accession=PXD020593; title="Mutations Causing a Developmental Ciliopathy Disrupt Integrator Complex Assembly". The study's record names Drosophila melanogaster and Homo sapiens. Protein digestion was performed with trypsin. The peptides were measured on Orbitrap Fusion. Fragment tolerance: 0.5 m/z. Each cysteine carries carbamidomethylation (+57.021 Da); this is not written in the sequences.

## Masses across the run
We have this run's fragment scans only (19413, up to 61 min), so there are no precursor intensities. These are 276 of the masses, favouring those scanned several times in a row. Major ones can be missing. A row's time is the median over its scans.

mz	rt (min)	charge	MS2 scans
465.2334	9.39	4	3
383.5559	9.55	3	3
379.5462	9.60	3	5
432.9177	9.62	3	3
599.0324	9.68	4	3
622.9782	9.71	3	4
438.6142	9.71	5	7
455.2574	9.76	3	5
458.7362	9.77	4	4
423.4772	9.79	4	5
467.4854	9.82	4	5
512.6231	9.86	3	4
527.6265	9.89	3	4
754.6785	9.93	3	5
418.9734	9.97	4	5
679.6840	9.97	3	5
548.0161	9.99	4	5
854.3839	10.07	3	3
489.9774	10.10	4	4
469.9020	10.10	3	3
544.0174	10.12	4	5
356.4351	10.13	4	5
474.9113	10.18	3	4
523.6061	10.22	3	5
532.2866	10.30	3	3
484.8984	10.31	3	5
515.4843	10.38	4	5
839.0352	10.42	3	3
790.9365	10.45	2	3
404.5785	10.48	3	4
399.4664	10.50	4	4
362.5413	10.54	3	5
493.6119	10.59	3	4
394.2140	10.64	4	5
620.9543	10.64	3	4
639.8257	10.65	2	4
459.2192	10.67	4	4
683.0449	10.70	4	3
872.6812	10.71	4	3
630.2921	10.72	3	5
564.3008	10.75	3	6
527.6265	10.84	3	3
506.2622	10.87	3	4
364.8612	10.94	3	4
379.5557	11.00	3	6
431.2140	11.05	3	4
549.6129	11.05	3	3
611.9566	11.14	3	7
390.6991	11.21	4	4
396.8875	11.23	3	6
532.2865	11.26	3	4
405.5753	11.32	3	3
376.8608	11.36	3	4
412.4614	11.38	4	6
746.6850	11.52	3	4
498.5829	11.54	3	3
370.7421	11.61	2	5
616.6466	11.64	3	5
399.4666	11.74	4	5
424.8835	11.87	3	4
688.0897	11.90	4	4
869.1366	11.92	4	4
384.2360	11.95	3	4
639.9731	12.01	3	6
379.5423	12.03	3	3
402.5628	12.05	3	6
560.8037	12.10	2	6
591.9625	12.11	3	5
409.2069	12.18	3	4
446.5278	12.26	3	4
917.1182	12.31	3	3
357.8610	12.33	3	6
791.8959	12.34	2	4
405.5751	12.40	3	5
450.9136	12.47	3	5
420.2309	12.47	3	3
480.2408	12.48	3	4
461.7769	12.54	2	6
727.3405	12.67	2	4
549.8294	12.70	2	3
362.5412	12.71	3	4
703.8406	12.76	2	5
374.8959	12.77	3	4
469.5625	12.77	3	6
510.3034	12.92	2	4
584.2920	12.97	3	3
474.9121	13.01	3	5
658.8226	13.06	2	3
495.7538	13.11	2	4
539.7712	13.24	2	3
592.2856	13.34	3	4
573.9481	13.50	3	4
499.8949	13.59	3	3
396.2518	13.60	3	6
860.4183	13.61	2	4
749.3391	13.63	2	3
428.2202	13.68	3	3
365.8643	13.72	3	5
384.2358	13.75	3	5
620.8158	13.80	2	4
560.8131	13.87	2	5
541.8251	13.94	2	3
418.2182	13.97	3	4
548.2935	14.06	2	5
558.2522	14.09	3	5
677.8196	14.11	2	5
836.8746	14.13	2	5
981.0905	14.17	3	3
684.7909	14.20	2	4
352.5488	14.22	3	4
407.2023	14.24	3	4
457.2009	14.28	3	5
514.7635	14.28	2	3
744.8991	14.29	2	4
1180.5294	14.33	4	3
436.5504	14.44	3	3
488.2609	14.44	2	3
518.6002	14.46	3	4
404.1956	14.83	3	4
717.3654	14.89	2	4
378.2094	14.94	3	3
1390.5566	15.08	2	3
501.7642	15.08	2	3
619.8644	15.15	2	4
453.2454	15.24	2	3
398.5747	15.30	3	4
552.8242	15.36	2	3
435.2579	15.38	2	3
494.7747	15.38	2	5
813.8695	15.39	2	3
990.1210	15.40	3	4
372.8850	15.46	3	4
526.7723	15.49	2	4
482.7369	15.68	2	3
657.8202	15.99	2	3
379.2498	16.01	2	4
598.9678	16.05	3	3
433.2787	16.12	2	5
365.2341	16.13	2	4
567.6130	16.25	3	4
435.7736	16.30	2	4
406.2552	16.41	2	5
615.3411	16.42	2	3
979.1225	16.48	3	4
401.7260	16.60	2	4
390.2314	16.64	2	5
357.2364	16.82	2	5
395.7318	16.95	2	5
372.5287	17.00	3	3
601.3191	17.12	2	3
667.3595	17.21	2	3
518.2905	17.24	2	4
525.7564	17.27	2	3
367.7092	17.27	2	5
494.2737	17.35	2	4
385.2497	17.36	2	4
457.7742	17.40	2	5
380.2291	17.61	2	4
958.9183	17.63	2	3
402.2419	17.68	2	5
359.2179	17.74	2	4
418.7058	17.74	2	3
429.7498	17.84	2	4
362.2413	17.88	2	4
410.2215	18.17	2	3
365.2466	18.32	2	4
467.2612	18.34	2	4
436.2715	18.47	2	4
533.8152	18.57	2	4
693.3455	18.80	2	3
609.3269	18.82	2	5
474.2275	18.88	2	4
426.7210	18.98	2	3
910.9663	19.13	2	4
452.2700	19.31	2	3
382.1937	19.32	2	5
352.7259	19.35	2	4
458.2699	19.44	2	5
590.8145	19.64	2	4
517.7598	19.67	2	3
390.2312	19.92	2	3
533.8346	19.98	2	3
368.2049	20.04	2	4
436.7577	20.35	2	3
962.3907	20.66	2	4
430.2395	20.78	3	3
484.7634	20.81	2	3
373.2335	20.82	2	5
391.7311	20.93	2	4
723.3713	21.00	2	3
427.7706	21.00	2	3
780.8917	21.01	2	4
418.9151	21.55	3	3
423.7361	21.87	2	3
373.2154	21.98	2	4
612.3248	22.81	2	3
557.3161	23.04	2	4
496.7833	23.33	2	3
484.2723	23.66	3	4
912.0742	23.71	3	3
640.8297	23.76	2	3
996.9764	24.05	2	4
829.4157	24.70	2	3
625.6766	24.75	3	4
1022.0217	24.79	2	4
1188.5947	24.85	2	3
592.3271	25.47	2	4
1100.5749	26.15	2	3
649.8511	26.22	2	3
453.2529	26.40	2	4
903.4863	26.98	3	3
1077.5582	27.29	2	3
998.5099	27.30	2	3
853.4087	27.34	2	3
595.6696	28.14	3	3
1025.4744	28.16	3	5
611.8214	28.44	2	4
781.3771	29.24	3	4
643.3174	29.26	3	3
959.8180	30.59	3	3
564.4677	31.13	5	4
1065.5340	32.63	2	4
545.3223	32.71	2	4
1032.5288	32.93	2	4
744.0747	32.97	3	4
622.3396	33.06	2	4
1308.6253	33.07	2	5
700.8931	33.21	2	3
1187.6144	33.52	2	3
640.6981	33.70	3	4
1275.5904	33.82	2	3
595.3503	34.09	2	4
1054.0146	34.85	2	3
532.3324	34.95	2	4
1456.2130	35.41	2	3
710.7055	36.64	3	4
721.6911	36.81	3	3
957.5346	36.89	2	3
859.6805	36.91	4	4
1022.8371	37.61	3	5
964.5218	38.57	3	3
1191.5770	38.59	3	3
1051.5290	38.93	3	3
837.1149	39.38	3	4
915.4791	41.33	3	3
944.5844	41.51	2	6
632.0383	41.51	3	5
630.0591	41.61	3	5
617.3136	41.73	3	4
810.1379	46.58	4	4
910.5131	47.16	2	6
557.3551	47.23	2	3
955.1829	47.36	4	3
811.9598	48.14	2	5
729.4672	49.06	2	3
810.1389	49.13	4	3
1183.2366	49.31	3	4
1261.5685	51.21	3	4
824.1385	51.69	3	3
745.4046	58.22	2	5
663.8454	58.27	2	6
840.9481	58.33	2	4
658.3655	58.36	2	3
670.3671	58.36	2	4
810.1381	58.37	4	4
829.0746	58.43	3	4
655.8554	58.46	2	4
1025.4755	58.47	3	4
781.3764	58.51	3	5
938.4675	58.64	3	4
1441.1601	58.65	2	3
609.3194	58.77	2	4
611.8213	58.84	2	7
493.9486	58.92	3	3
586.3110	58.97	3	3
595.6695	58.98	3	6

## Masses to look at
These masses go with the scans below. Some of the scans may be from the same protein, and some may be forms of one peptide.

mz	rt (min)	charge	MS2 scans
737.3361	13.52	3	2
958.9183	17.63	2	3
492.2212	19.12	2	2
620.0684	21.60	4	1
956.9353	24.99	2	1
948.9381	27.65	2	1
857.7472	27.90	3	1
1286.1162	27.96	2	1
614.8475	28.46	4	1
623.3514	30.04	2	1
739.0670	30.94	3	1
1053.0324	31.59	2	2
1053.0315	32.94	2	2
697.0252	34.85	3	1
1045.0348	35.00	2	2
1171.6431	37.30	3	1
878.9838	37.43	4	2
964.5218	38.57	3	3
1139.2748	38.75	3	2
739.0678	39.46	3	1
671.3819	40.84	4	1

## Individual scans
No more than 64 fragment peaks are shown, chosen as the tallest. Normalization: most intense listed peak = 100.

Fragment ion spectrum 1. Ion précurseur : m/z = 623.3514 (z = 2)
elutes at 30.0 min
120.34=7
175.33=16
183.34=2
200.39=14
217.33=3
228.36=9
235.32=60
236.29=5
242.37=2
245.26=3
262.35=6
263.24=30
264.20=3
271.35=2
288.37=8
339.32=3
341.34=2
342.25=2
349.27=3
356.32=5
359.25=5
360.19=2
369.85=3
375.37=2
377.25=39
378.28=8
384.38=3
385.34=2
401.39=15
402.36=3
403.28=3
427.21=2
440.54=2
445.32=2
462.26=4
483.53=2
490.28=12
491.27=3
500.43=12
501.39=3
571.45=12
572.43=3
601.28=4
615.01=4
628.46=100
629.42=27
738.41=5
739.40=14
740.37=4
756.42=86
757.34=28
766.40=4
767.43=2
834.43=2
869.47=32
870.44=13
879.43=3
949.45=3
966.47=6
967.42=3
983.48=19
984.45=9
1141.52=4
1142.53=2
Labelled peaks: 175.33 y1, 235.32 a2, 245.26 b2-H2O, 263.24 b2, 271.35 y2-NH3, 288.37 y2, 349.27 a3, 359.25 b3-H2O, 377.25 b3, 378.28 b3 iso1, 384.38 y3-NH3, 401.39 y3, 402.36 y3 iso1, 462.26 a4, 490.28 b4, 491.27 b4 iso1, 500.43 y4, 501.39 y4 iso1, 571.45 y5, 572.43 y5 iso1, 601.28 b5-NH3, 628.46 y6, 629.42 y6 iso1, 739.40 y7-NH3, 740.37 y7-NH3 iso1, 756.42 y7, 757.34 y7 iso1, 869.47 y8, 870.44 y8 iso1, 983.48 y9, 984.45 y9 iso1
Sequence: DFNLQGAVLLR (0.99)

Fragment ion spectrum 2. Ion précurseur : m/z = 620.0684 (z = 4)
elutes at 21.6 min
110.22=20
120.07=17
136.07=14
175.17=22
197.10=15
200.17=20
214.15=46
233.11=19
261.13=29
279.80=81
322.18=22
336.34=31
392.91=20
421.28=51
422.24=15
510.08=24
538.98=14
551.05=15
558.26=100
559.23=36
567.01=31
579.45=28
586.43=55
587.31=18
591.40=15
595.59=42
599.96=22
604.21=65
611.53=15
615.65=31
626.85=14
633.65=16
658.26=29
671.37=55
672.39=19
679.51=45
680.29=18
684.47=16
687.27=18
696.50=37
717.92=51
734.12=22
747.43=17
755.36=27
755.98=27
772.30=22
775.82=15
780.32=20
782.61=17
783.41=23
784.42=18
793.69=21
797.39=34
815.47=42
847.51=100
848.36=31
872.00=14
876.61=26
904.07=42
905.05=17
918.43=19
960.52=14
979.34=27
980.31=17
Labelled peaks: 110.22 imm H, 120.07 imm F, 175.17 y1, 197.10 b2-NH3, 214.15 b2, 279.80 y4²⁺, 322.18 y2, 336.34 y5²⁺, 392.91 y6²⁺, 421.28 y3, 422.24 y3 iso1, 558.26 y4, 559.23 y4 iso1, 579.45 b5, 615.65 p-H2O⁴⁺, 671.37 y5, 672.39 y5 iso1, 679.51 y16³⁺, 717.92 y17³⁺, 747.43 b12²⁺, 793.69 y19³⁺, 847.51 b14²⁺, 876.61 y14²⁺, 904.07 b15²⁺, 960.52 b16²⁺
Sequence: VNIDHM[+15.9949]HRPFTEAEILHVFR (0.99)

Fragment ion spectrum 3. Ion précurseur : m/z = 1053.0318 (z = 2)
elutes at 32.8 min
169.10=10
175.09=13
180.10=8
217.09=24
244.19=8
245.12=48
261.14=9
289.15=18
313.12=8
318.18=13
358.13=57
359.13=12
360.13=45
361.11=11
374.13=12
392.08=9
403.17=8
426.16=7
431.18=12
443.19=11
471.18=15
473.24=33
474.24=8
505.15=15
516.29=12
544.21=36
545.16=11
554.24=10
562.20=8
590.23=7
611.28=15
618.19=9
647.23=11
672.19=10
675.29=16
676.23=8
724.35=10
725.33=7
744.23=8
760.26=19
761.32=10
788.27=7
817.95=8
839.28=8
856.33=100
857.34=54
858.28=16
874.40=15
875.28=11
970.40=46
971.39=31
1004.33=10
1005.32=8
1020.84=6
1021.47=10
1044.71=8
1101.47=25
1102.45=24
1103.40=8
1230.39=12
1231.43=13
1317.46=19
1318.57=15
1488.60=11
Labelled peaks: 175.09 y1, 217.09 a2, 245.12 b2, 289.15 y2, 358.13 b3, 359.13 b3 iso1, 360.13 y3, 361.11 y3 iso1, 443.19 a4, 471.18 b4, 473.24 y4, 474.24 y4 iso1, 544.21 y5, 545.16 y5 iso1, 590.23 a5, 618.19 b5, 647.23 a6, 672.19 y6, 675.29 b6, 676.23 b6 iso1, 744.23 y14²⁺, 788.27 b7, 817.95 y15²⁺, 839.28 y8-NH3, 856.33 y8, 857.34 y8 iso1, 874.40 y16²⁺, 970.40 y9, 971.39 y9 iso1, 1004.33 b9, 1005.32 b9 iso1, 1044.71 p-NH3²⁺, 1101.47 y10, 1230.39 y11, 1231.43 b11-H2O, 1317.46 y12, 1318.57 y12 iso1
Sequence: LMLLM[+15.9949]GLSEMNPSQALANR (0.99)

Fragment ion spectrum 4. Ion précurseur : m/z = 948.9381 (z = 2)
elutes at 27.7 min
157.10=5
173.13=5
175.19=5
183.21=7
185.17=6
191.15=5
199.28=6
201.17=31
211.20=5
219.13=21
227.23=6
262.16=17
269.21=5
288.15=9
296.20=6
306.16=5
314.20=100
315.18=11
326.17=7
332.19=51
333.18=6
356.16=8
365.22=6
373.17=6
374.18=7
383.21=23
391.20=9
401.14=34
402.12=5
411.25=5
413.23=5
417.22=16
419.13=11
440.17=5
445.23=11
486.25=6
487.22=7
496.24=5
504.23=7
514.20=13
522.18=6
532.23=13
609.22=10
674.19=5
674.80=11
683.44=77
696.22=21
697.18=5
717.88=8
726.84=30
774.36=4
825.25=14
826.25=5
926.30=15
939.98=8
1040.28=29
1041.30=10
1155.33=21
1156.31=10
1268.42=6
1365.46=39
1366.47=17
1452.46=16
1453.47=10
Labelled peaks: 157.10 y1-H2O, 175.19 y1, 191.15 a2, 201.17 b2-H2O, 219.13 b2, 262.16 y2, 314.20 b3-H2O, 332.19 b3, 373.17 y3-H2O, 374.18 y3-NH3, 391.20 y3, 417.22 a4, 445.23 b4, 514.20 b5-H2O, 522.18 y4, 532.23 b5, 609.22 y5, 674.19 y12-H2O²⁺, 683.44 y12²⁺, 696.22 y6, 697.18 y6 iso1, 717.88 y13-H2O²⁺, 726.84 y13²⁺, 774.36 y14-H2O²⁺, 825.25 y7, 826.25 y7 iso1, 926.30 y8, 939.98 p-H2O²⁺, 1040.28 y9, 1041.30 y9 iso1, 1155.33 y10, 1156.31 y10 iso1, 1268.42 y11, 1365.46 y12, 1366.47 y12 iso1, 1452.46 y13, 1453.47 y13 iso1
Sequence: MSLLSPLDNTESSMESR (0.99)

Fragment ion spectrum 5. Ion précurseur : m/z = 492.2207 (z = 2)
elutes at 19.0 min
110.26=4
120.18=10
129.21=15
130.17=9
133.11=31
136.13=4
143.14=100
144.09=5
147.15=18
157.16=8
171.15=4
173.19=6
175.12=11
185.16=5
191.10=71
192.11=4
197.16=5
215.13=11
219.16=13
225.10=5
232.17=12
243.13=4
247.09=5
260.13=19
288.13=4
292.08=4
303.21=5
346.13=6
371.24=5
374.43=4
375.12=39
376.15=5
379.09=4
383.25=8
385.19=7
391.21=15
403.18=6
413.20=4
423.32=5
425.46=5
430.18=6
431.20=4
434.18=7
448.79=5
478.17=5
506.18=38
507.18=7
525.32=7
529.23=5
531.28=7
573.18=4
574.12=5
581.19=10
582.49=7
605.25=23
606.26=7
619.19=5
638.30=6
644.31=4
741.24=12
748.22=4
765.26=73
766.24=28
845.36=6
Labelled peaks: 147.15 y1, 191.10 a2, 219.16 b2, 243.13 y2-NH3, 260.13 y2, 379.09 b3, 383.25 y6²⁺, 391.21 y3, 478.17 b4, 506.18 y4, 507.18 y4 iso1, 605.25 y5, 606.26 y5 iso1, 765.26 y6, 766.24 y6 iso1
Sequence: SMCVDMLK (0.99)

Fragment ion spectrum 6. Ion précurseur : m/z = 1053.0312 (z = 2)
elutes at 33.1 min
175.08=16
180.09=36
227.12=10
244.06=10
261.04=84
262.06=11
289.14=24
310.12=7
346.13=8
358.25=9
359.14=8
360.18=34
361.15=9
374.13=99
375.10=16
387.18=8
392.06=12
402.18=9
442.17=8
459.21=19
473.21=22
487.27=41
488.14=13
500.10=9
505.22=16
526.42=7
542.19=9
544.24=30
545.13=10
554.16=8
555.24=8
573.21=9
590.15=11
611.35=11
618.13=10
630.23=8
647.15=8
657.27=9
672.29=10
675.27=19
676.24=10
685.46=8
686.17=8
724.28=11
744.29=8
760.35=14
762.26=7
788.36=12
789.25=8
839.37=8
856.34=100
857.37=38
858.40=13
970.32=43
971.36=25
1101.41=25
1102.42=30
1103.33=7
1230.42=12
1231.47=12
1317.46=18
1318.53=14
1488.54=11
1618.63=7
The same precursor as scan 3 and at about the same time. A modification may sit on another residue here, which would move the fragments between the two sites. Shared peaks include that scan's y5, y6, y8, y9, y10, y11, y12 and y14²⁺.
Labelled peaks: 175.08 y1, 261.04 b2, 289.14 y2, 346.13 a3, 360.18 y3, 361.15 y3 iso1, 374.13 b3, 375.10 b3 iso1, 459.21 a4, 473.21 y4, 487.27 b4, 488.14 b4 iso1, 526.42 y5-H2O, 542.19 y10-H2O²⁺, 544.24 y5, 545.13 y5 iso1, 618.13 b5, 657.27 b6-H2O, 672.29 y6, 675.27 b6, 676.24 b6 iso1, 744.29 y14²⁺, 760.35 a7, 788.36 b7, 789.25 b7 iso1, 839.37 y8-NH3, 856.34 y8, 857.37 y8 iso1, 970.32 y9, 971.36 y9 iso1, 1101.41 y10, 1230.42 y11, 1231.47 b11-H2O, 1317.46 y12, 1318.53 y12 iso1, 1618.63 y15
Sequence: LM[+15.9949]LLMGLSEMNPSQALANR (0.99)

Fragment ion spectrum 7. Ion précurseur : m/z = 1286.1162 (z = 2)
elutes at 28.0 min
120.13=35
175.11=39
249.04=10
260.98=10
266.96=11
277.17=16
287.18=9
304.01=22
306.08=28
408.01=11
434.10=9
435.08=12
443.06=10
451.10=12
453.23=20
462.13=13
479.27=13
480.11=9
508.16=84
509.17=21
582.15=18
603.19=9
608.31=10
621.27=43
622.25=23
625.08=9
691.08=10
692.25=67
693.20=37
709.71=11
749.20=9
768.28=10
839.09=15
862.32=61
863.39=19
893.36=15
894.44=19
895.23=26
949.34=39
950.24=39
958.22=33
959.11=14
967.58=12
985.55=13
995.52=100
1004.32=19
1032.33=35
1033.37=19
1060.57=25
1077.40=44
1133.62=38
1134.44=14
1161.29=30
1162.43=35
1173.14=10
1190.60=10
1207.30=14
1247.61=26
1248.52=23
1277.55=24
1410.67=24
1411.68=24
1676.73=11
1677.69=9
Labelled peaks: 120.13 imm F, 175.11 y1, 304.01 y2, 306.08 b3, 434.10 y3-NH3, 435.08 b4-H2O, 451.10 y3, 453.23 b4, 508.16 y4, 509.17 y4 iso1, 582.15 b5, 603.19 y5-H2O, 621.27 y5, 622.25 y5 iso1, 692.25 y6, 693.20 y6 iso1, 749.20 b7-H2O, 839.09 y15²⁺, 862.32 y8, 863.39 y8 iso1, 895.23 b8, 949.34 y9, 995.52 y18²⁺, 1004.32 a9, 1032.33 b9, 1033.37 b9 iso1, 1077.40 y10, 1133.62 y20²⁺, 1161.29 b10, 1190.60 y11, 1207.30 y21²⁺, 1247.61 y12, 1248.52 y12 iso1, 1410.67 y13, 1411.68 y13 iso1, 1676.73 y15, 1677.69 y15 iso1
Sequence: SAFFEGQQHEYGLQSGIALGFER (0.99)

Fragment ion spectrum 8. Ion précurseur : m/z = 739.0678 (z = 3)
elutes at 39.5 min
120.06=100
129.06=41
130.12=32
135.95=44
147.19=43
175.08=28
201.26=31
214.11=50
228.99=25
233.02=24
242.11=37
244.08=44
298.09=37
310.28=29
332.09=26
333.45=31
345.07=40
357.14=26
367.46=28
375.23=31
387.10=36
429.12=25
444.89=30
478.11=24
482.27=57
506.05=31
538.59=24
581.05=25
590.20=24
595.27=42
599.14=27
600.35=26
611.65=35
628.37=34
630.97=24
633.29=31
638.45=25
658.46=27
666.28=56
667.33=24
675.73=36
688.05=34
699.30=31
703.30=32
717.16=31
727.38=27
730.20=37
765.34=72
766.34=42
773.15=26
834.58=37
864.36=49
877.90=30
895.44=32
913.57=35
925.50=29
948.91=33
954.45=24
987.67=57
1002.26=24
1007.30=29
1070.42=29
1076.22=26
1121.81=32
Labelled peaks: 120.06 imm F, 175.08 y1, 214.11 a2, 242.11 b2, 298.09 y5²⁺, 345.07 y3, 482.27 y4, 538.59 b9-H2O²⁺, 590.20 a5, 595.27 y5, 611.65 y11²⁺, 666.28 y6, 667.33 y6 iso1, 765.34 y7, 766.34 y7 iso1, 864.36 y8, 987.67 y17²⁺
Sequence: QLFTQDLFTEQVVALHAVR (0.99)

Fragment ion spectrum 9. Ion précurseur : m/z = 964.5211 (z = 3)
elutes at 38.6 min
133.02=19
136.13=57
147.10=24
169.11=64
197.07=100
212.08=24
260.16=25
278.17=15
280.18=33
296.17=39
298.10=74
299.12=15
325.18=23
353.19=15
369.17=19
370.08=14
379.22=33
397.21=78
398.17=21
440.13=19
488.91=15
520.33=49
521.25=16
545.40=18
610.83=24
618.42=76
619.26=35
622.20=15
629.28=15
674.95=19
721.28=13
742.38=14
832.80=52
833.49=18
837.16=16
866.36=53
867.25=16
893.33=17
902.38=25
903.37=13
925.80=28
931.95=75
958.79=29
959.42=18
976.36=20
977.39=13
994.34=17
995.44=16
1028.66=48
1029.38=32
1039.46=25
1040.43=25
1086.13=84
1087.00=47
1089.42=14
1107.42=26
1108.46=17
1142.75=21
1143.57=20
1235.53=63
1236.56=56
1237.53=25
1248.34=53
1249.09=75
Labelled peaks: 136.13 imm Y, 147.10 y1, 169.11 a2, 197.07 b2, 260.16 y2, 278.17 b3-H2O, 296.17 b3, 369.17 a4, 379.22 b4-H2O, 397.21 b4, 398.17 b4 iso1, 520.33 y8²⁺, 610.83 b12²⁺, 618.42 y10²⁺, 629.28 y5, 674.95 y11²⁺, 721.28 b7, 742.38 y6, 866.36 y22³⁺, 893.33 b9 or y14²⁺, 902.38 y7, 903.37 y7 iso1, 958.79 p-H2O³⁺, 994.34 b10, 1028.66 y17²⁺, 1039.46 y8, 1086.13 y18²⁺, 1107.42 b11, 1108.46 b11 iso1, 1142.75 y19²⁺, 1235.53 y10, 1236.56 y10 iso1, 1248.34 y21²⁺
Sequence: VPVTPNLN[+0.9840]GTILCYLPVHCIQQLLK (0.95)

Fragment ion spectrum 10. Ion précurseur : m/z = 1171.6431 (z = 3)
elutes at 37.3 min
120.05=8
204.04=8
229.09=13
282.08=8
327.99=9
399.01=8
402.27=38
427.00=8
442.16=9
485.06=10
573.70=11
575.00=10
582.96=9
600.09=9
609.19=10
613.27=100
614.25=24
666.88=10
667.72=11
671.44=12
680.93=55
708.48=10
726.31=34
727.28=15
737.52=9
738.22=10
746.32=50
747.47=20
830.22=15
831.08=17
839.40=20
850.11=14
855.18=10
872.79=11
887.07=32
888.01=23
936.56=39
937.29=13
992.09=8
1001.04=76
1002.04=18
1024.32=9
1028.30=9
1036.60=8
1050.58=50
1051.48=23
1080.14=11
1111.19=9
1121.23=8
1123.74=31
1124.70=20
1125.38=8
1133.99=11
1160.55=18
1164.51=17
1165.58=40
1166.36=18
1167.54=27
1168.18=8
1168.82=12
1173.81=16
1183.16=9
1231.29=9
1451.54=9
Labelled peaks: 120.05 imm F, 204.04 y2, 402.27 y4, 582.96 b10²⁺, 613.27 y6, 614.25 y6 iso1, 667.72 b18³⁺, 680.93 b12²⁺, 726.31 y7, 727.28 y7 iso1, 746.32 b13²⁺, 839.40 y8, 887.07 b16²⁺, 936.56 b17²⁺, 992.09 b18-H2O²⁺, 1001.04 b18²⁺, 1036.60 y10-NH3, 1050.58 b19²⁺, 1123.74 b20²⁺, 1164.51 b10, 1165.58 p-H2O³⁺, 1167.54 y11, 1173.81 b21²⁺
Sequence: QICSSVRPVHPVMPALVEVFVNTLIIPNPTGK (0.99)

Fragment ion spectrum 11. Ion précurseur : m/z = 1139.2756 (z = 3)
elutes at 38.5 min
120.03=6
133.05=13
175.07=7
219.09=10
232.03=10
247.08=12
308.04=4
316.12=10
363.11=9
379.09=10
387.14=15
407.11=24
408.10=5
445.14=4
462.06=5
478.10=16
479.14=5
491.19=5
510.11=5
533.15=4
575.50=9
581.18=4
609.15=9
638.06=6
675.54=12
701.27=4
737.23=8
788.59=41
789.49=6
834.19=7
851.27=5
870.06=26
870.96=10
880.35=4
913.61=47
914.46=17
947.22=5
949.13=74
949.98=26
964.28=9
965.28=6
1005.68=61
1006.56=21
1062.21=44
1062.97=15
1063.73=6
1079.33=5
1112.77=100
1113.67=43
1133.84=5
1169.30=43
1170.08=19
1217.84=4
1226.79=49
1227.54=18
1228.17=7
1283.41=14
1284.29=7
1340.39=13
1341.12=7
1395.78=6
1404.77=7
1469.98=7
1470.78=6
Labelled peaks: 120.03 imm F, 175.07 y1, 219.09 a2, 247.08 b2, 379.09 a3, 387.14 y3, 407.11 b3, 408.10 b3 iso1, 478.10 b4, 479.14 b4 iso1, 575.50 y10²⁺, 581.18 a5, 609.15 b5, 675.54 y12²⁺, 737.23 b6, 788.59 y14²⁺, 834.19 b7-NH3, 851.27 b7, 870.06 y15²⁺, 880.35 y8, 913.61 y16²⁺, 947.22 b8-NH3, 949.13 y17²⁺, 964.28 b8, 965.28 b8 iso1, 1005.68 y18²⁺, 1062.21 y19²⁺, 1079.33 b9, 1112.77 y20²⁺, 1169.30 y21²⁺, 1217.84 y22-H2O²⁺, 1226.79 y22²⁺, 1283.41 y23²⁺, 1340.39 y24²⁺, 1469.98 y26²⁺
Sequence: VFCAMQNLDITLLASYPEAEIRPVLPSLVR (0.99)

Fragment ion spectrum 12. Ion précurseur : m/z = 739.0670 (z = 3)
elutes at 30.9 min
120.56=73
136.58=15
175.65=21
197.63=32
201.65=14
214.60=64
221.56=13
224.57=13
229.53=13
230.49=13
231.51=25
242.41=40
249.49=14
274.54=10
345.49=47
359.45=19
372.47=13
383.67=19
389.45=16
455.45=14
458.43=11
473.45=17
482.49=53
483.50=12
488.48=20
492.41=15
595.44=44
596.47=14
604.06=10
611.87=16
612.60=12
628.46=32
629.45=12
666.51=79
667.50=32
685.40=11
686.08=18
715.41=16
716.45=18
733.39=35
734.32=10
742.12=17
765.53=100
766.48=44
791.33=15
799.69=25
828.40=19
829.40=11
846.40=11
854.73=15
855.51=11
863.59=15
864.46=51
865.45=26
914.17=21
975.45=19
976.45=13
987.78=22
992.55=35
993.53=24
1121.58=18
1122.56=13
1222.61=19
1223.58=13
The same precursor as scan 8, but 9 min earlier. Recurring here: scan 8's y3, y4, y5, y6, y7, y8, y11²⁺ and y17²⁺.
Labelled peaks: 242.41 b2, 345.49 y3, 389.45 b3, 482.49 y4, 483.50 y4 iso1, 595.44 y5, 596.47 y5 iso1, 611.87 y11²⁺, 666.51 y6, 667.50 y6 iso1, 685.40 y12²⁺, 715.41 b6-H2O, 716.45 b6-NH3, 742.12 y13²⁺, 765.53 y7, 766.48 y7 iso1, 799.69 y14²⁺, 828.40 b7-H2O, 829.40 b7-H2O iso1, 846.40 b7, 863.59 y15²⁺, 864.46 y8, 865.45 y8 iso1, 914.17 y16²⁺, 987.78 y17²⁺, 992.55 y9, 1121.58 y10, 1122.56 y10 iso1, 1222.61 y11
Sequence: QLFTQDLFTEQVVALHAVR (0.99)

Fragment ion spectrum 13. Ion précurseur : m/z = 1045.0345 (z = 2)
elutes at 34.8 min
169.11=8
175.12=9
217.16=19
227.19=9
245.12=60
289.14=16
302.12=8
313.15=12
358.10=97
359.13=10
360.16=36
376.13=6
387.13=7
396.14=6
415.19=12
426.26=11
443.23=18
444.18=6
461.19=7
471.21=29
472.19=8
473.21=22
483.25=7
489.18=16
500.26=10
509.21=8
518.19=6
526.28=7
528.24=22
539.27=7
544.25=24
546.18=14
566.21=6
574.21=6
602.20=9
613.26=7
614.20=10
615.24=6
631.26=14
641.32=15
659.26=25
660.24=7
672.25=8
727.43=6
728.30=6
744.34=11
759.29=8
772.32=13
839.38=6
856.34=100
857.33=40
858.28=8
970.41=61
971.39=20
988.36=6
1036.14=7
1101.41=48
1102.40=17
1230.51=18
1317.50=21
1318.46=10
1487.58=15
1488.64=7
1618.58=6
Relative to scan 6, the neutral mass is about 15.99 Da lighter. Recurring here: that scan's y5, y6, y8, y9, y10, y11, y12 and y15. Shifted by that mass: that scan's b2 to 245.12, b3 to 358.10, b4 to 471.21, b5 to 602.20, b6 to 659.26.
Labelled peaks: 175.12 y1, 217.16 a2, 245.12 b2, 289.14 y2, 358.10 b3, 359.13 b3 iso1, 360.16 y3, 443.23 a4, 471.21 b4, 472.19 b4 iso1, 473.21 y4, 526.28 y5-H2O, 544.25 y5, 574.21 a5, 602.20 b5, 631.26 a6, 641.32 b6-H2O, 659.26 b6, 660.24 b6 iso1, 672.25 y6, 744.34 a7 or y14²⁺, 759.29 y7, 772.32 b7, 839.38 y8-NH3, 856.34 y8, 857.33 y8 iso1, 970.41 y9, 971.39 y9 iso1, 1036.14 p-H2O²⁺, 1101.41 y10, 1102.40 y10 iso1, 1230.51 y11, 1317.50 y12, 1318.46 y12 iso1, 1487.58 y14, 1488.64 y14 iso1, 1618.58 y15
Sequence: LMLLMGLSEMNPSQALANR (0.99)

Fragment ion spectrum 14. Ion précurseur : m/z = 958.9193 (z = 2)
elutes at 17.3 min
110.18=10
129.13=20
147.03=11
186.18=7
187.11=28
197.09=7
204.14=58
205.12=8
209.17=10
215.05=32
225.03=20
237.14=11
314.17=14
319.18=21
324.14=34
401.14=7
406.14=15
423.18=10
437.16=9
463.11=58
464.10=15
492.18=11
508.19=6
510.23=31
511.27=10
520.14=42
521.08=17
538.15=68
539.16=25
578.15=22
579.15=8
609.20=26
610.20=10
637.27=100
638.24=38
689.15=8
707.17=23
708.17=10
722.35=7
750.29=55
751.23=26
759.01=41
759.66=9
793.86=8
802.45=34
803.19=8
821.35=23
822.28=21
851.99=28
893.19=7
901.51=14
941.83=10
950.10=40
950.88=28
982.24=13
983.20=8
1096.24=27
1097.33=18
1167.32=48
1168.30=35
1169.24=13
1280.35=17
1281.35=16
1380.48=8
Labelled peaks: 147.03 y1, 186.18 y2-H2O, 187.11 a2 or y2-NH3, 197.09 b2-H2O, 204.14 y2, 215.05 b2, 314.17 b3, 319.18 y3, 401.14 b4, 406.14 y4, 463.11 y5, 464.10 y5 iso1, 510.23 a5, 520.14 b5-H2O, 521.08 b5-H2O iso1, 538.15 b5, 539.16 b5 iso1, 578.15 y6, 579.15 y6 iso1, 609.20 a6, 637.27 b6, 638.24 b6 iso1, 689.15 y7-H2O, 707.17 y7, 708.17 y7 iso1, 722.35 a7, 750.29 b7, 751.23 b7 iso1, 759.01 y14²⁺, 802.45 y15²⁺, 821.35 b8, 851.99 y16²⁺, 901.51 y17²⁺, 950.10 p-H2O²⁺, 982.24 y9, 983.20 y9 iso1, 1096.24 y10, 1097.33 y10 iso1, 1167.32 y11, 1168.30 y11 iso1, 1280.35 y12, 1281.35 y12 iso1
Sequence: DVVSHVIANCDEDGSDGK (0.99)

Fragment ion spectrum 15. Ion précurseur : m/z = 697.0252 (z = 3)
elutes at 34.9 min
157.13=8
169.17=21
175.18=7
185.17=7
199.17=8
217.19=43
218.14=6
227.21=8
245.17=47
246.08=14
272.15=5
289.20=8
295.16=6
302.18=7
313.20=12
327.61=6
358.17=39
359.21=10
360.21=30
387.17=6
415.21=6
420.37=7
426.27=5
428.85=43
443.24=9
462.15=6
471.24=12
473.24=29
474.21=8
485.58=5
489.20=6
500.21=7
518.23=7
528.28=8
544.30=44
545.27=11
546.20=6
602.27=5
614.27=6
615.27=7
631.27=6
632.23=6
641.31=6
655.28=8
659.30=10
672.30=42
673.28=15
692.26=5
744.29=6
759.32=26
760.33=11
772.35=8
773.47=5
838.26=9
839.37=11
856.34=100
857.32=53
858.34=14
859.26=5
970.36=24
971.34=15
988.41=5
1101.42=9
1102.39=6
The same neutral mass as scan 13, in a different charge state and at about the same time. Recurring here: scan 13's y3, y4, y5, y6, y7, y8, y9 and y10.
Labelled peaks: 157.13 y1-H2O, 175.18 y1, 217.19 a2, 245.17 b2, 289.20 y2, 358.17 b3, 359.21 b3 iso1, 360.21 y3, 428.85 y8²⁺, 443.24 a4, 471.24 b4, 473.24 y4, 474.21 y4 iso1, 544.30 y5, 545.27 y5 iso1, 602.27 b5, 631.27 a6, 641.31 b6-H2O, 655.28 y6-NH3, 659.30 b6 or y12²⁺, 672.30 y6, 673.28 y6 iso1, 744.29 y14²⁺, 759.32 y7, 760.33 y7 iso1, 772.35 b7, 839.37 y8-NH3, 856.34 y8, 857.32 y8 iso1, 970.36 y9, 971.34 y9 iso1, 1101.42 y10, 1102.39 y10 iso1
Sequence: LMLLMGLSEMNPSQALANR (0.99)

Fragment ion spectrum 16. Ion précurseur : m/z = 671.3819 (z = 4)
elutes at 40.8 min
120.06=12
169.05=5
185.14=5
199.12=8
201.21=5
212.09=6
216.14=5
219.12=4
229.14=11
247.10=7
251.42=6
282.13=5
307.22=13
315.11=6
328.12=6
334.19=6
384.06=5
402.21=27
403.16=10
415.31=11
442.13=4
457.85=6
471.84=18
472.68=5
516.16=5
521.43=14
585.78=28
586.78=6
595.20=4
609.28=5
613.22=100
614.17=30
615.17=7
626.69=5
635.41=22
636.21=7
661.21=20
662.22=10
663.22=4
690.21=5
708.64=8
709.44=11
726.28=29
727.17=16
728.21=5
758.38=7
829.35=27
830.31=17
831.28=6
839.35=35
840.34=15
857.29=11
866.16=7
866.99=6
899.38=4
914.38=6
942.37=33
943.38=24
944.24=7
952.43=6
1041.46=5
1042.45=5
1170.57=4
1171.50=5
Against scan 10, this peptide measures about 830.41 Da lighter. Shared peaks include that scan's y4, y6, y7 and y8. Moved by the same mass, divided by the ion's charge: scan 10's b10 to 334.19 (b3 here), b16²⁺ to 471.84 (b9²⁺ here), b17²⁺ to 521.43 (b10²⁺ here), b18²⁺ to 585.78 (b11²⁺ here), b19²⁺ to 635.41 (b12²⁺ here).
Labelled peaks: 120.06 imm F, 169.05 a2, 216.14 b4²⁺, 307.22 y6²⁺, 334.19 b3, 384.06 y4-H2O, 402.21 y4, 415.31 b8²⁺, 471.84 b9²⁺, 516.16 y5, 521.43 b10²⁺, 585.78 b11²⁺, 595.20 y6-H2O, 613.22 y6, 614.17 y6 iso1, 635.41 b12²⁺, 661.21 b6, 662.22 b6 iso1, 726.28 y7, 727.17 y7 iso1, 829.35 b8, 830.31 b8 iso1, 839.35 y8, 840.34 y8 iso1, 857.29 b16-NH3²⁺ or b16-H2O²⁺, 942.37 b9, 943.38 b9 iso1, 952.43 y9, 1041.46 b10, 1170.57 b11
Sequence: PVHPVMPALVEVFVNTLIIPNPTGK (0.99)

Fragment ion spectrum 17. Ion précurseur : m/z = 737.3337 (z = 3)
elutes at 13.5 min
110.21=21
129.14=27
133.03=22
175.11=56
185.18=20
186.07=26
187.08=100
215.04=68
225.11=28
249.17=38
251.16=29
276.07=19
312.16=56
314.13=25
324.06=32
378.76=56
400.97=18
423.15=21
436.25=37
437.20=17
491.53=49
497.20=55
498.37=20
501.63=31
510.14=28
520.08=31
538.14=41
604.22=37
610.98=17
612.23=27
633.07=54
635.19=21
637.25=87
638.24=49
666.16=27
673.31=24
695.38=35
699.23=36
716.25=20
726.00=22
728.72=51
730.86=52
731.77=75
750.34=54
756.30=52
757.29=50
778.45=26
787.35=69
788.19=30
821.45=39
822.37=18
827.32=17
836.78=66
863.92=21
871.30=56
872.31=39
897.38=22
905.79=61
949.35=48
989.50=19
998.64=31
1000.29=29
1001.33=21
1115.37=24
Relative to scan 14, the neutral mass is about 293.16 Da heavier. Shared peaks include scan 14's b2, b3, b5, b6, b7 and b8. Moved by the same mass: that scan's y2 to 497.20 (y4 here), y3 to 612.23 (y5 here), y4 to 699.23 (y6 here), y5 to 756.30 (y7 here), y6 to 871.30 (y8 here).
Labelled peaks: 175.11 y1, 187.08 a2, 215.04 b2, 249.17 y4²⁺, 312.16 y2, 314.13 b3, 378.76 y7²⁺, 423.15 y3-NH3, 436.25 y8²⁺, 497.20 y4, 498.37 y4 iso1, 538.14 b5, 604.22 y16³⁺, 612.23 y5, 633.07 y17³⁺, 637.25 b6, 666.16 y18³⁺, 695.38 y12²⁺, 699.23 y6, 730.86 y13²⁺, 750.34 b7, 756.30 y7, 778.45 y14-H2O²⁺, 787.35 y14²⁺, 821.45 b8, 822.37 b8 iso1, 836.78 y15²⁺, 871.30 y8, 872.31 y8 iso1, 905.79 y16²⁺, 949.35 y17²⁺, 989.50 y18-H2O²⁺, 998.64 y18²⁺, 1000.29 y9, 1001.33 y9 iso1, 1115.37 y10
Sequence: DVVSHVIANCDEDGSDGKHR (0.99)

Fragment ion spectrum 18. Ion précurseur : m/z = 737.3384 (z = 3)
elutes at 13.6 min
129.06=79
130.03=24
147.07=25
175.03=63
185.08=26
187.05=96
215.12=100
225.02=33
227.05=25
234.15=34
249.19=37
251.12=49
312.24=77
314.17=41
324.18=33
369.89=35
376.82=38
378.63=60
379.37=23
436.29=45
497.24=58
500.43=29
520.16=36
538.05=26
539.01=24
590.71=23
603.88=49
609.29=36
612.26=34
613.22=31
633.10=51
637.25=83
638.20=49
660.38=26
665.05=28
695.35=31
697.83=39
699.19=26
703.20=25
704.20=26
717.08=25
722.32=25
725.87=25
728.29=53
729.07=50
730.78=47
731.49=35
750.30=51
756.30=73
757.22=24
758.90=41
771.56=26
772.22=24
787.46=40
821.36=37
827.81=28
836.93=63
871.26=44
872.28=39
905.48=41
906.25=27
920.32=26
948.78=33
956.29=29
Same precursor as scan 17 and at about the same time. The peaks in common include scan 17's y6, y7, y8, y12²⁺, y13²⁺, y14²⁺, y15²⁺ and y16²⁺.
Labelled peaks: 175.03 y1, 187.05 a2, 215.12 b2, 312.24 y2, 314.17 b3, 497.24 y4, 520.16 b5-H2O, 538.05 b5, 612.26 y5, 637.25 b6, 695.35 y12²⁺, 699.19 y6, 722.32 a7 or y13-NH3²⁺, 728.29 b13²⁺, 730.78 y13²⁺, 731.49 p-H2O³⁺, 750.30 b7, 756.30 y7, 757.22 y7 iso1, 787.46 y14²⁺, 821.36 b8, 827.81 y15-H2O²⁺, 836.93 y15²⁺, 871.26 y8, 905.48 y16²⁺, 948.78 y17²⁺
Sequence: DVVSHVIANCDEDGSDGKHR (0.90)

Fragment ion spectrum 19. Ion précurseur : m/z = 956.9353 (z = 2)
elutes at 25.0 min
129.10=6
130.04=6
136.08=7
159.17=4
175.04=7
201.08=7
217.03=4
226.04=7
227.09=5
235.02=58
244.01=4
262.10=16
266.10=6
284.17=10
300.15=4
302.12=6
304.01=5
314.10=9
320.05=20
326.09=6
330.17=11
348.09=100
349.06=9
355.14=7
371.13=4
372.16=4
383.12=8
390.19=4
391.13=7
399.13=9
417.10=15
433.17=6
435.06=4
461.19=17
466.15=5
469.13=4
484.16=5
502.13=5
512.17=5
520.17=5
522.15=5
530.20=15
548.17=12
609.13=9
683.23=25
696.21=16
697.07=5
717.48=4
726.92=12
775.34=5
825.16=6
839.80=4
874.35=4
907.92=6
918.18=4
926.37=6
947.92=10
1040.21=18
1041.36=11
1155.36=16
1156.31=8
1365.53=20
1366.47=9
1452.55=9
Against scan 4, this peptide measures about 15.99 Da heavier. The peaks in common include scan 4's y7, y8, y9, y10, y12, y12²⁺, y13 and y13²⁺. Moved by the same mass: that scan's b2 to 235.02, b3 to 348.09, b4 to 461.19, b5 to 548.17.
Labelled peaks: 175.04 y1, 217.03 b2-H2O, 235.02 b2, 244.01 y2-H2O, 262.10 y2, 320.05 a3, 330.17 b3-H2O, 348.09 b3, 391.13 y3, 433.17 a4, 461.19 b4, 520.17 a5, 522.15 y4, 530.20 b5-H2O, 548.17 b5, 609.13 y5, 683.23 y12²⁺, 696.21 y6, 697.07 y6 iso1, 726.92 y13²⁺, 825.16 y7, 839.80 y15²⁺, 874.35 y16-H2O²⁺, 926.37 y8, 947.92 p-H2O²⁺, 1040.21 y9, 1041.36 y9 iso1, 1155.36 y10, 1156.31 y10 iso1, 1365.53 y12, 1366.47 y12 iso1, 1452.55 y13
Sequence: M[+15.9949]SLLSPLDNTESSMESR (0.99)

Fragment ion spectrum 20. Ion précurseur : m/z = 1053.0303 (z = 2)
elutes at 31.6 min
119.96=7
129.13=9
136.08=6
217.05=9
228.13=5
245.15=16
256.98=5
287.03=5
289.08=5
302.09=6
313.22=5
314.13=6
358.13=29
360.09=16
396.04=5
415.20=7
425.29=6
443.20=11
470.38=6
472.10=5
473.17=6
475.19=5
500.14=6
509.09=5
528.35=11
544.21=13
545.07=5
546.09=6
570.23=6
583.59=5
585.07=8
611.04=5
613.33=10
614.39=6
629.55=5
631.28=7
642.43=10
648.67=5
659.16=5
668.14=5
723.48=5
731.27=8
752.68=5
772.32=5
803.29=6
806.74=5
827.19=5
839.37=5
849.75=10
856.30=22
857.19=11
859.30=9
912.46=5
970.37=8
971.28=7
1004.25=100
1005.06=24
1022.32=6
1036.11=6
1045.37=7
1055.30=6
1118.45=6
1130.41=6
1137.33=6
The same precursor as scan 6, but 2 min earlier. A modification may sit on another residue here, which would move the fragments between the two sites. The peaks in common include scan 6's y2, y3, y4, y5, y8 and y9.
Labelled peaks: 217.05 a2, 245.15 b2, 289.08 y2, 358.13 b3, 360.09 y3, 443.20 a4, 473.17 y4, 544.21 y5, 545.07 y5 iso1, 631.28 a6, 772.32 b7, 839.37 y8-NH3, 856.30 y8, 857.19 y8 iso1, 859.30 b8, 970.37 y9
Sequence: LMLLMGLSEM[+15.9949]NPSQALANR (0.95)

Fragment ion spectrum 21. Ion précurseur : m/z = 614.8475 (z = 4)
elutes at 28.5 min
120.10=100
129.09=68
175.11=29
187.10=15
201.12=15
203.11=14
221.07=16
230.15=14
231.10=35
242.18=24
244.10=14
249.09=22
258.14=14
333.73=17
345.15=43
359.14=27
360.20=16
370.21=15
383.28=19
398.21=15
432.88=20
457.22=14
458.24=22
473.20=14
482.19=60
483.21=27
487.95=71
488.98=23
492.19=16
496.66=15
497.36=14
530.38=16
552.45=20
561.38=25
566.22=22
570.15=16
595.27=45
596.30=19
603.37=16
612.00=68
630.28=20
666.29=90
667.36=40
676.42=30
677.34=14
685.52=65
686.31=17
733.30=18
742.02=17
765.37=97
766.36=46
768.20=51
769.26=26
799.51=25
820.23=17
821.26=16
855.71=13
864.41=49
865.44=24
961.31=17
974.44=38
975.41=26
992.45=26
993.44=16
Relative to scan 8, this peptide measures about 241.18 Da heavier. Shared peaks include scan 8's y1, y3, y4, y5, y6, y7, y8 and y11²⁺.
Labelled peaks: 120.10 imm F, 175.11 y1, 242.18 b2 or b4²⁺, 333.73 y6²⁺, 345.15 y3, 370.21 b3, 383.28 y7²⁺, 432.88 y8²⁺, 482.19 y4, 487.95 b8²⁺, 496.66 y9²⁺, 561.38 y10²⁺, 595.27 y5, 596.30 y5 iso1, 612.00 y11²⁺, 630.28 b5, 666.29 y6, 667.36 y6 iso1, 685.52 y12²⁺, 742.02 y13²⁺, 765.37 y7, 766.36 y7 iso1, 799.51 y14²⁺, 864.41 y8, 865.44 y8 iso1, 974.44 b8, 975.41 b8 iso1, 992.45 y9, 993.44 y9 iso1
Sequence: IKQLFTQDLFTEQVVALHAVR (0.99)

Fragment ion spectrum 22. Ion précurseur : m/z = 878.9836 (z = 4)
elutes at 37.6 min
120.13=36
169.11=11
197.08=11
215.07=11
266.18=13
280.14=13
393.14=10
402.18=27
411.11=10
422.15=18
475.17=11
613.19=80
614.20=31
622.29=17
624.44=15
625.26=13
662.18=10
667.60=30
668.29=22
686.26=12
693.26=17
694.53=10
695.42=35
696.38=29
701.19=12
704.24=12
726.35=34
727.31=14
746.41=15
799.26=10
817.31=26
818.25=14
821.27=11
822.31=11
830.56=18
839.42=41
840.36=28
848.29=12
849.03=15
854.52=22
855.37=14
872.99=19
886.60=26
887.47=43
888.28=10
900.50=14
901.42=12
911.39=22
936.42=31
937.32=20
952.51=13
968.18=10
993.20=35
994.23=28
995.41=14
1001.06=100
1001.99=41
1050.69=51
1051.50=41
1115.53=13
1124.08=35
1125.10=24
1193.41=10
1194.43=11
The same neutral mass as scan 10, in a different charge state and at about the same time. Recurring here: scan 10's b18²⁺, b18³⁺, b19²⁺, b20²⁺, y4, y6, y7 and y8.
Labelled peaks: 120.13 imm F, 402.18 y4, 613.19 y6, 614.20 y6 iso1, 667.60 b18³⁺, 726.35 y7, 727.31 y7 iso1, 746.41 b13²⁺, 830.56 b15²⁺, 839.42 y8, 840.36 y8 iso1, 911.39 b8-NH3, 936.42 b17²⁺, 952.51 y9, 1001.06 b18²⁺, 1050.69 b19²⁺, 1124.08 b20²⁺
Sequence: QICSSVRPVHPVMPALVEVFVNTLIIPNPTGK (0.90)

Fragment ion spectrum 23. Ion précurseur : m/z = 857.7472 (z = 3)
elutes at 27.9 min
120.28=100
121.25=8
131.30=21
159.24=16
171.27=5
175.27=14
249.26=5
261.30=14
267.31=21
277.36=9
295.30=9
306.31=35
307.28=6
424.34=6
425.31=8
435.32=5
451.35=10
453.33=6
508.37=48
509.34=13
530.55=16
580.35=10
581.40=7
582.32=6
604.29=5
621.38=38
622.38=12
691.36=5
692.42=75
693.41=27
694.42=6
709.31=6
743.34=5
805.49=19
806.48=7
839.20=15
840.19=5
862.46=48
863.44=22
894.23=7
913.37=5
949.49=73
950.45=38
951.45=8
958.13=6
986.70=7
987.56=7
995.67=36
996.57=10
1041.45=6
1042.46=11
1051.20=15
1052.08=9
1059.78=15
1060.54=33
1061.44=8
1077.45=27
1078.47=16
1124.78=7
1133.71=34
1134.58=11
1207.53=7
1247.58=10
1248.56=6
Same neutral mass as scan 7, in a different charge state and at about the same time. Recurring here: that scan's y6, y8, y9, y10, y12, y15²⁺, y18²⁺ and y20²⁺.
Labelled peaks: 120.28 imm F, 159.24 b2, 175.27 y1, 306.31 b3, 425.31 a4, 435.32 b4-H2O, 451.35 y3, 453.33 b4, 508.37 y4, 509.34 y4 iso1, 604.29 y5-NH3, 621.38 y5, 622.38 y5 iso1, 691.36 b12²⁺, 692.42 y6, 693.41 y6 iso1, 805.49 y7, 806.48 y7 iso1, 839.20 y15²⁺, 862.46 y8, 863.44 y8 iso1, 949.49 y9, 950.45 y9 iso1, 958.13 y17-H2O²⁺, 986.70 y18-H2O²⁺, 995.67 y18²⁺, 1051.20 y19-H2O²⁺, 1077.45 y10, 1078.47 y10 iso1, 1124.78 y20-H2O²⁺, 1133.71 y20²⁺, 1247.58 y12, 1248.56 y12 iso1
Sequence: SAFFEGQQHEYGLQSGIALGFER (0.99)

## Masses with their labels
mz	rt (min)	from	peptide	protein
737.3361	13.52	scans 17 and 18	DVVSHVIANCDEDGSDGKHR	IntS2
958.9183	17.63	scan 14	DVVSHVIANCDEDGSDGK	IntS2
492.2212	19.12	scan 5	SMCVDMLK	IntS2
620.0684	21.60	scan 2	VNIDHM[+15.9949]HRPFTEAEILHVFR	IntS2
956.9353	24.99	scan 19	M[+15.9949]SLLSPLDNTESSMESR	IntS2
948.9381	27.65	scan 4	MSLLSPLDNTESSMESR	IntS2
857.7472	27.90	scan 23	SAFFEGQQHEYGLQSGIALGFER	IntS2
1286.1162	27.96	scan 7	SAFFEGQQHEYGLQSGIALGFER	IntS2
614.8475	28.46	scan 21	IKQLFTQDLFTEQVVALHAVR	IntS2
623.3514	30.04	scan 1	DFNLQGAVLLR	IntS2
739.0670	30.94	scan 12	QLFTQDLFTEQVVALHAVR	IntS2
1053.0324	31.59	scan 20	LMLLMGLSEM[+15.9949]NPSQALANR	IntS2
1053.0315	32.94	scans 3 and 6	LMLLM[+15.9949]GLSEMNPSQALANR	IntS2
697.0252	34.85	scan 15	LMLLMGLSEMNPSQALANR	IntS2
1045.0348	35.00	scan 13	LMLLMGLSEMNPSQALANR	IntS2
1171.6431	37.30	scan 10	QICSSVRPVHPVMPALVEVFVNTLIIPNPTGK	IntS2
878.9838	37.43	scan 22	QICSSVRPVHPVMPALVEVFVNTLIIPNPTGK	IntS2
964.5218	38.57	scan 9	VPVTPNLN[+0.9840]GTILCYLPVHCIQQLLK	IntS2
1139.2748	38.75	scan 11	VFCAMQNLDITLLASYPEAEIRPVLPSLVR	IntS2
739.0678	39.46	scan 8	QLFTQDLFTEQVVALHAVR	IntS2
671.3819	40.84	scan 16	PVHPVMPALVEVFVNTLIIPNPTGK	IntS2

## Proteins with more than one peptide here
- Scans 1, 2, 3, 4, 5, 6, 7, 8, 9, 10, 11, 12, 13, 14, 15, 16, 17, 18, 19, 20, 21, 22 and 23: 14 peptides of Integrator complex subunit 2 (IntS2, Q9VX31). These scans cover residues 12-58, 99-121, 210-256, 329-339, 466-511 and 529-580 of its 1105 residues.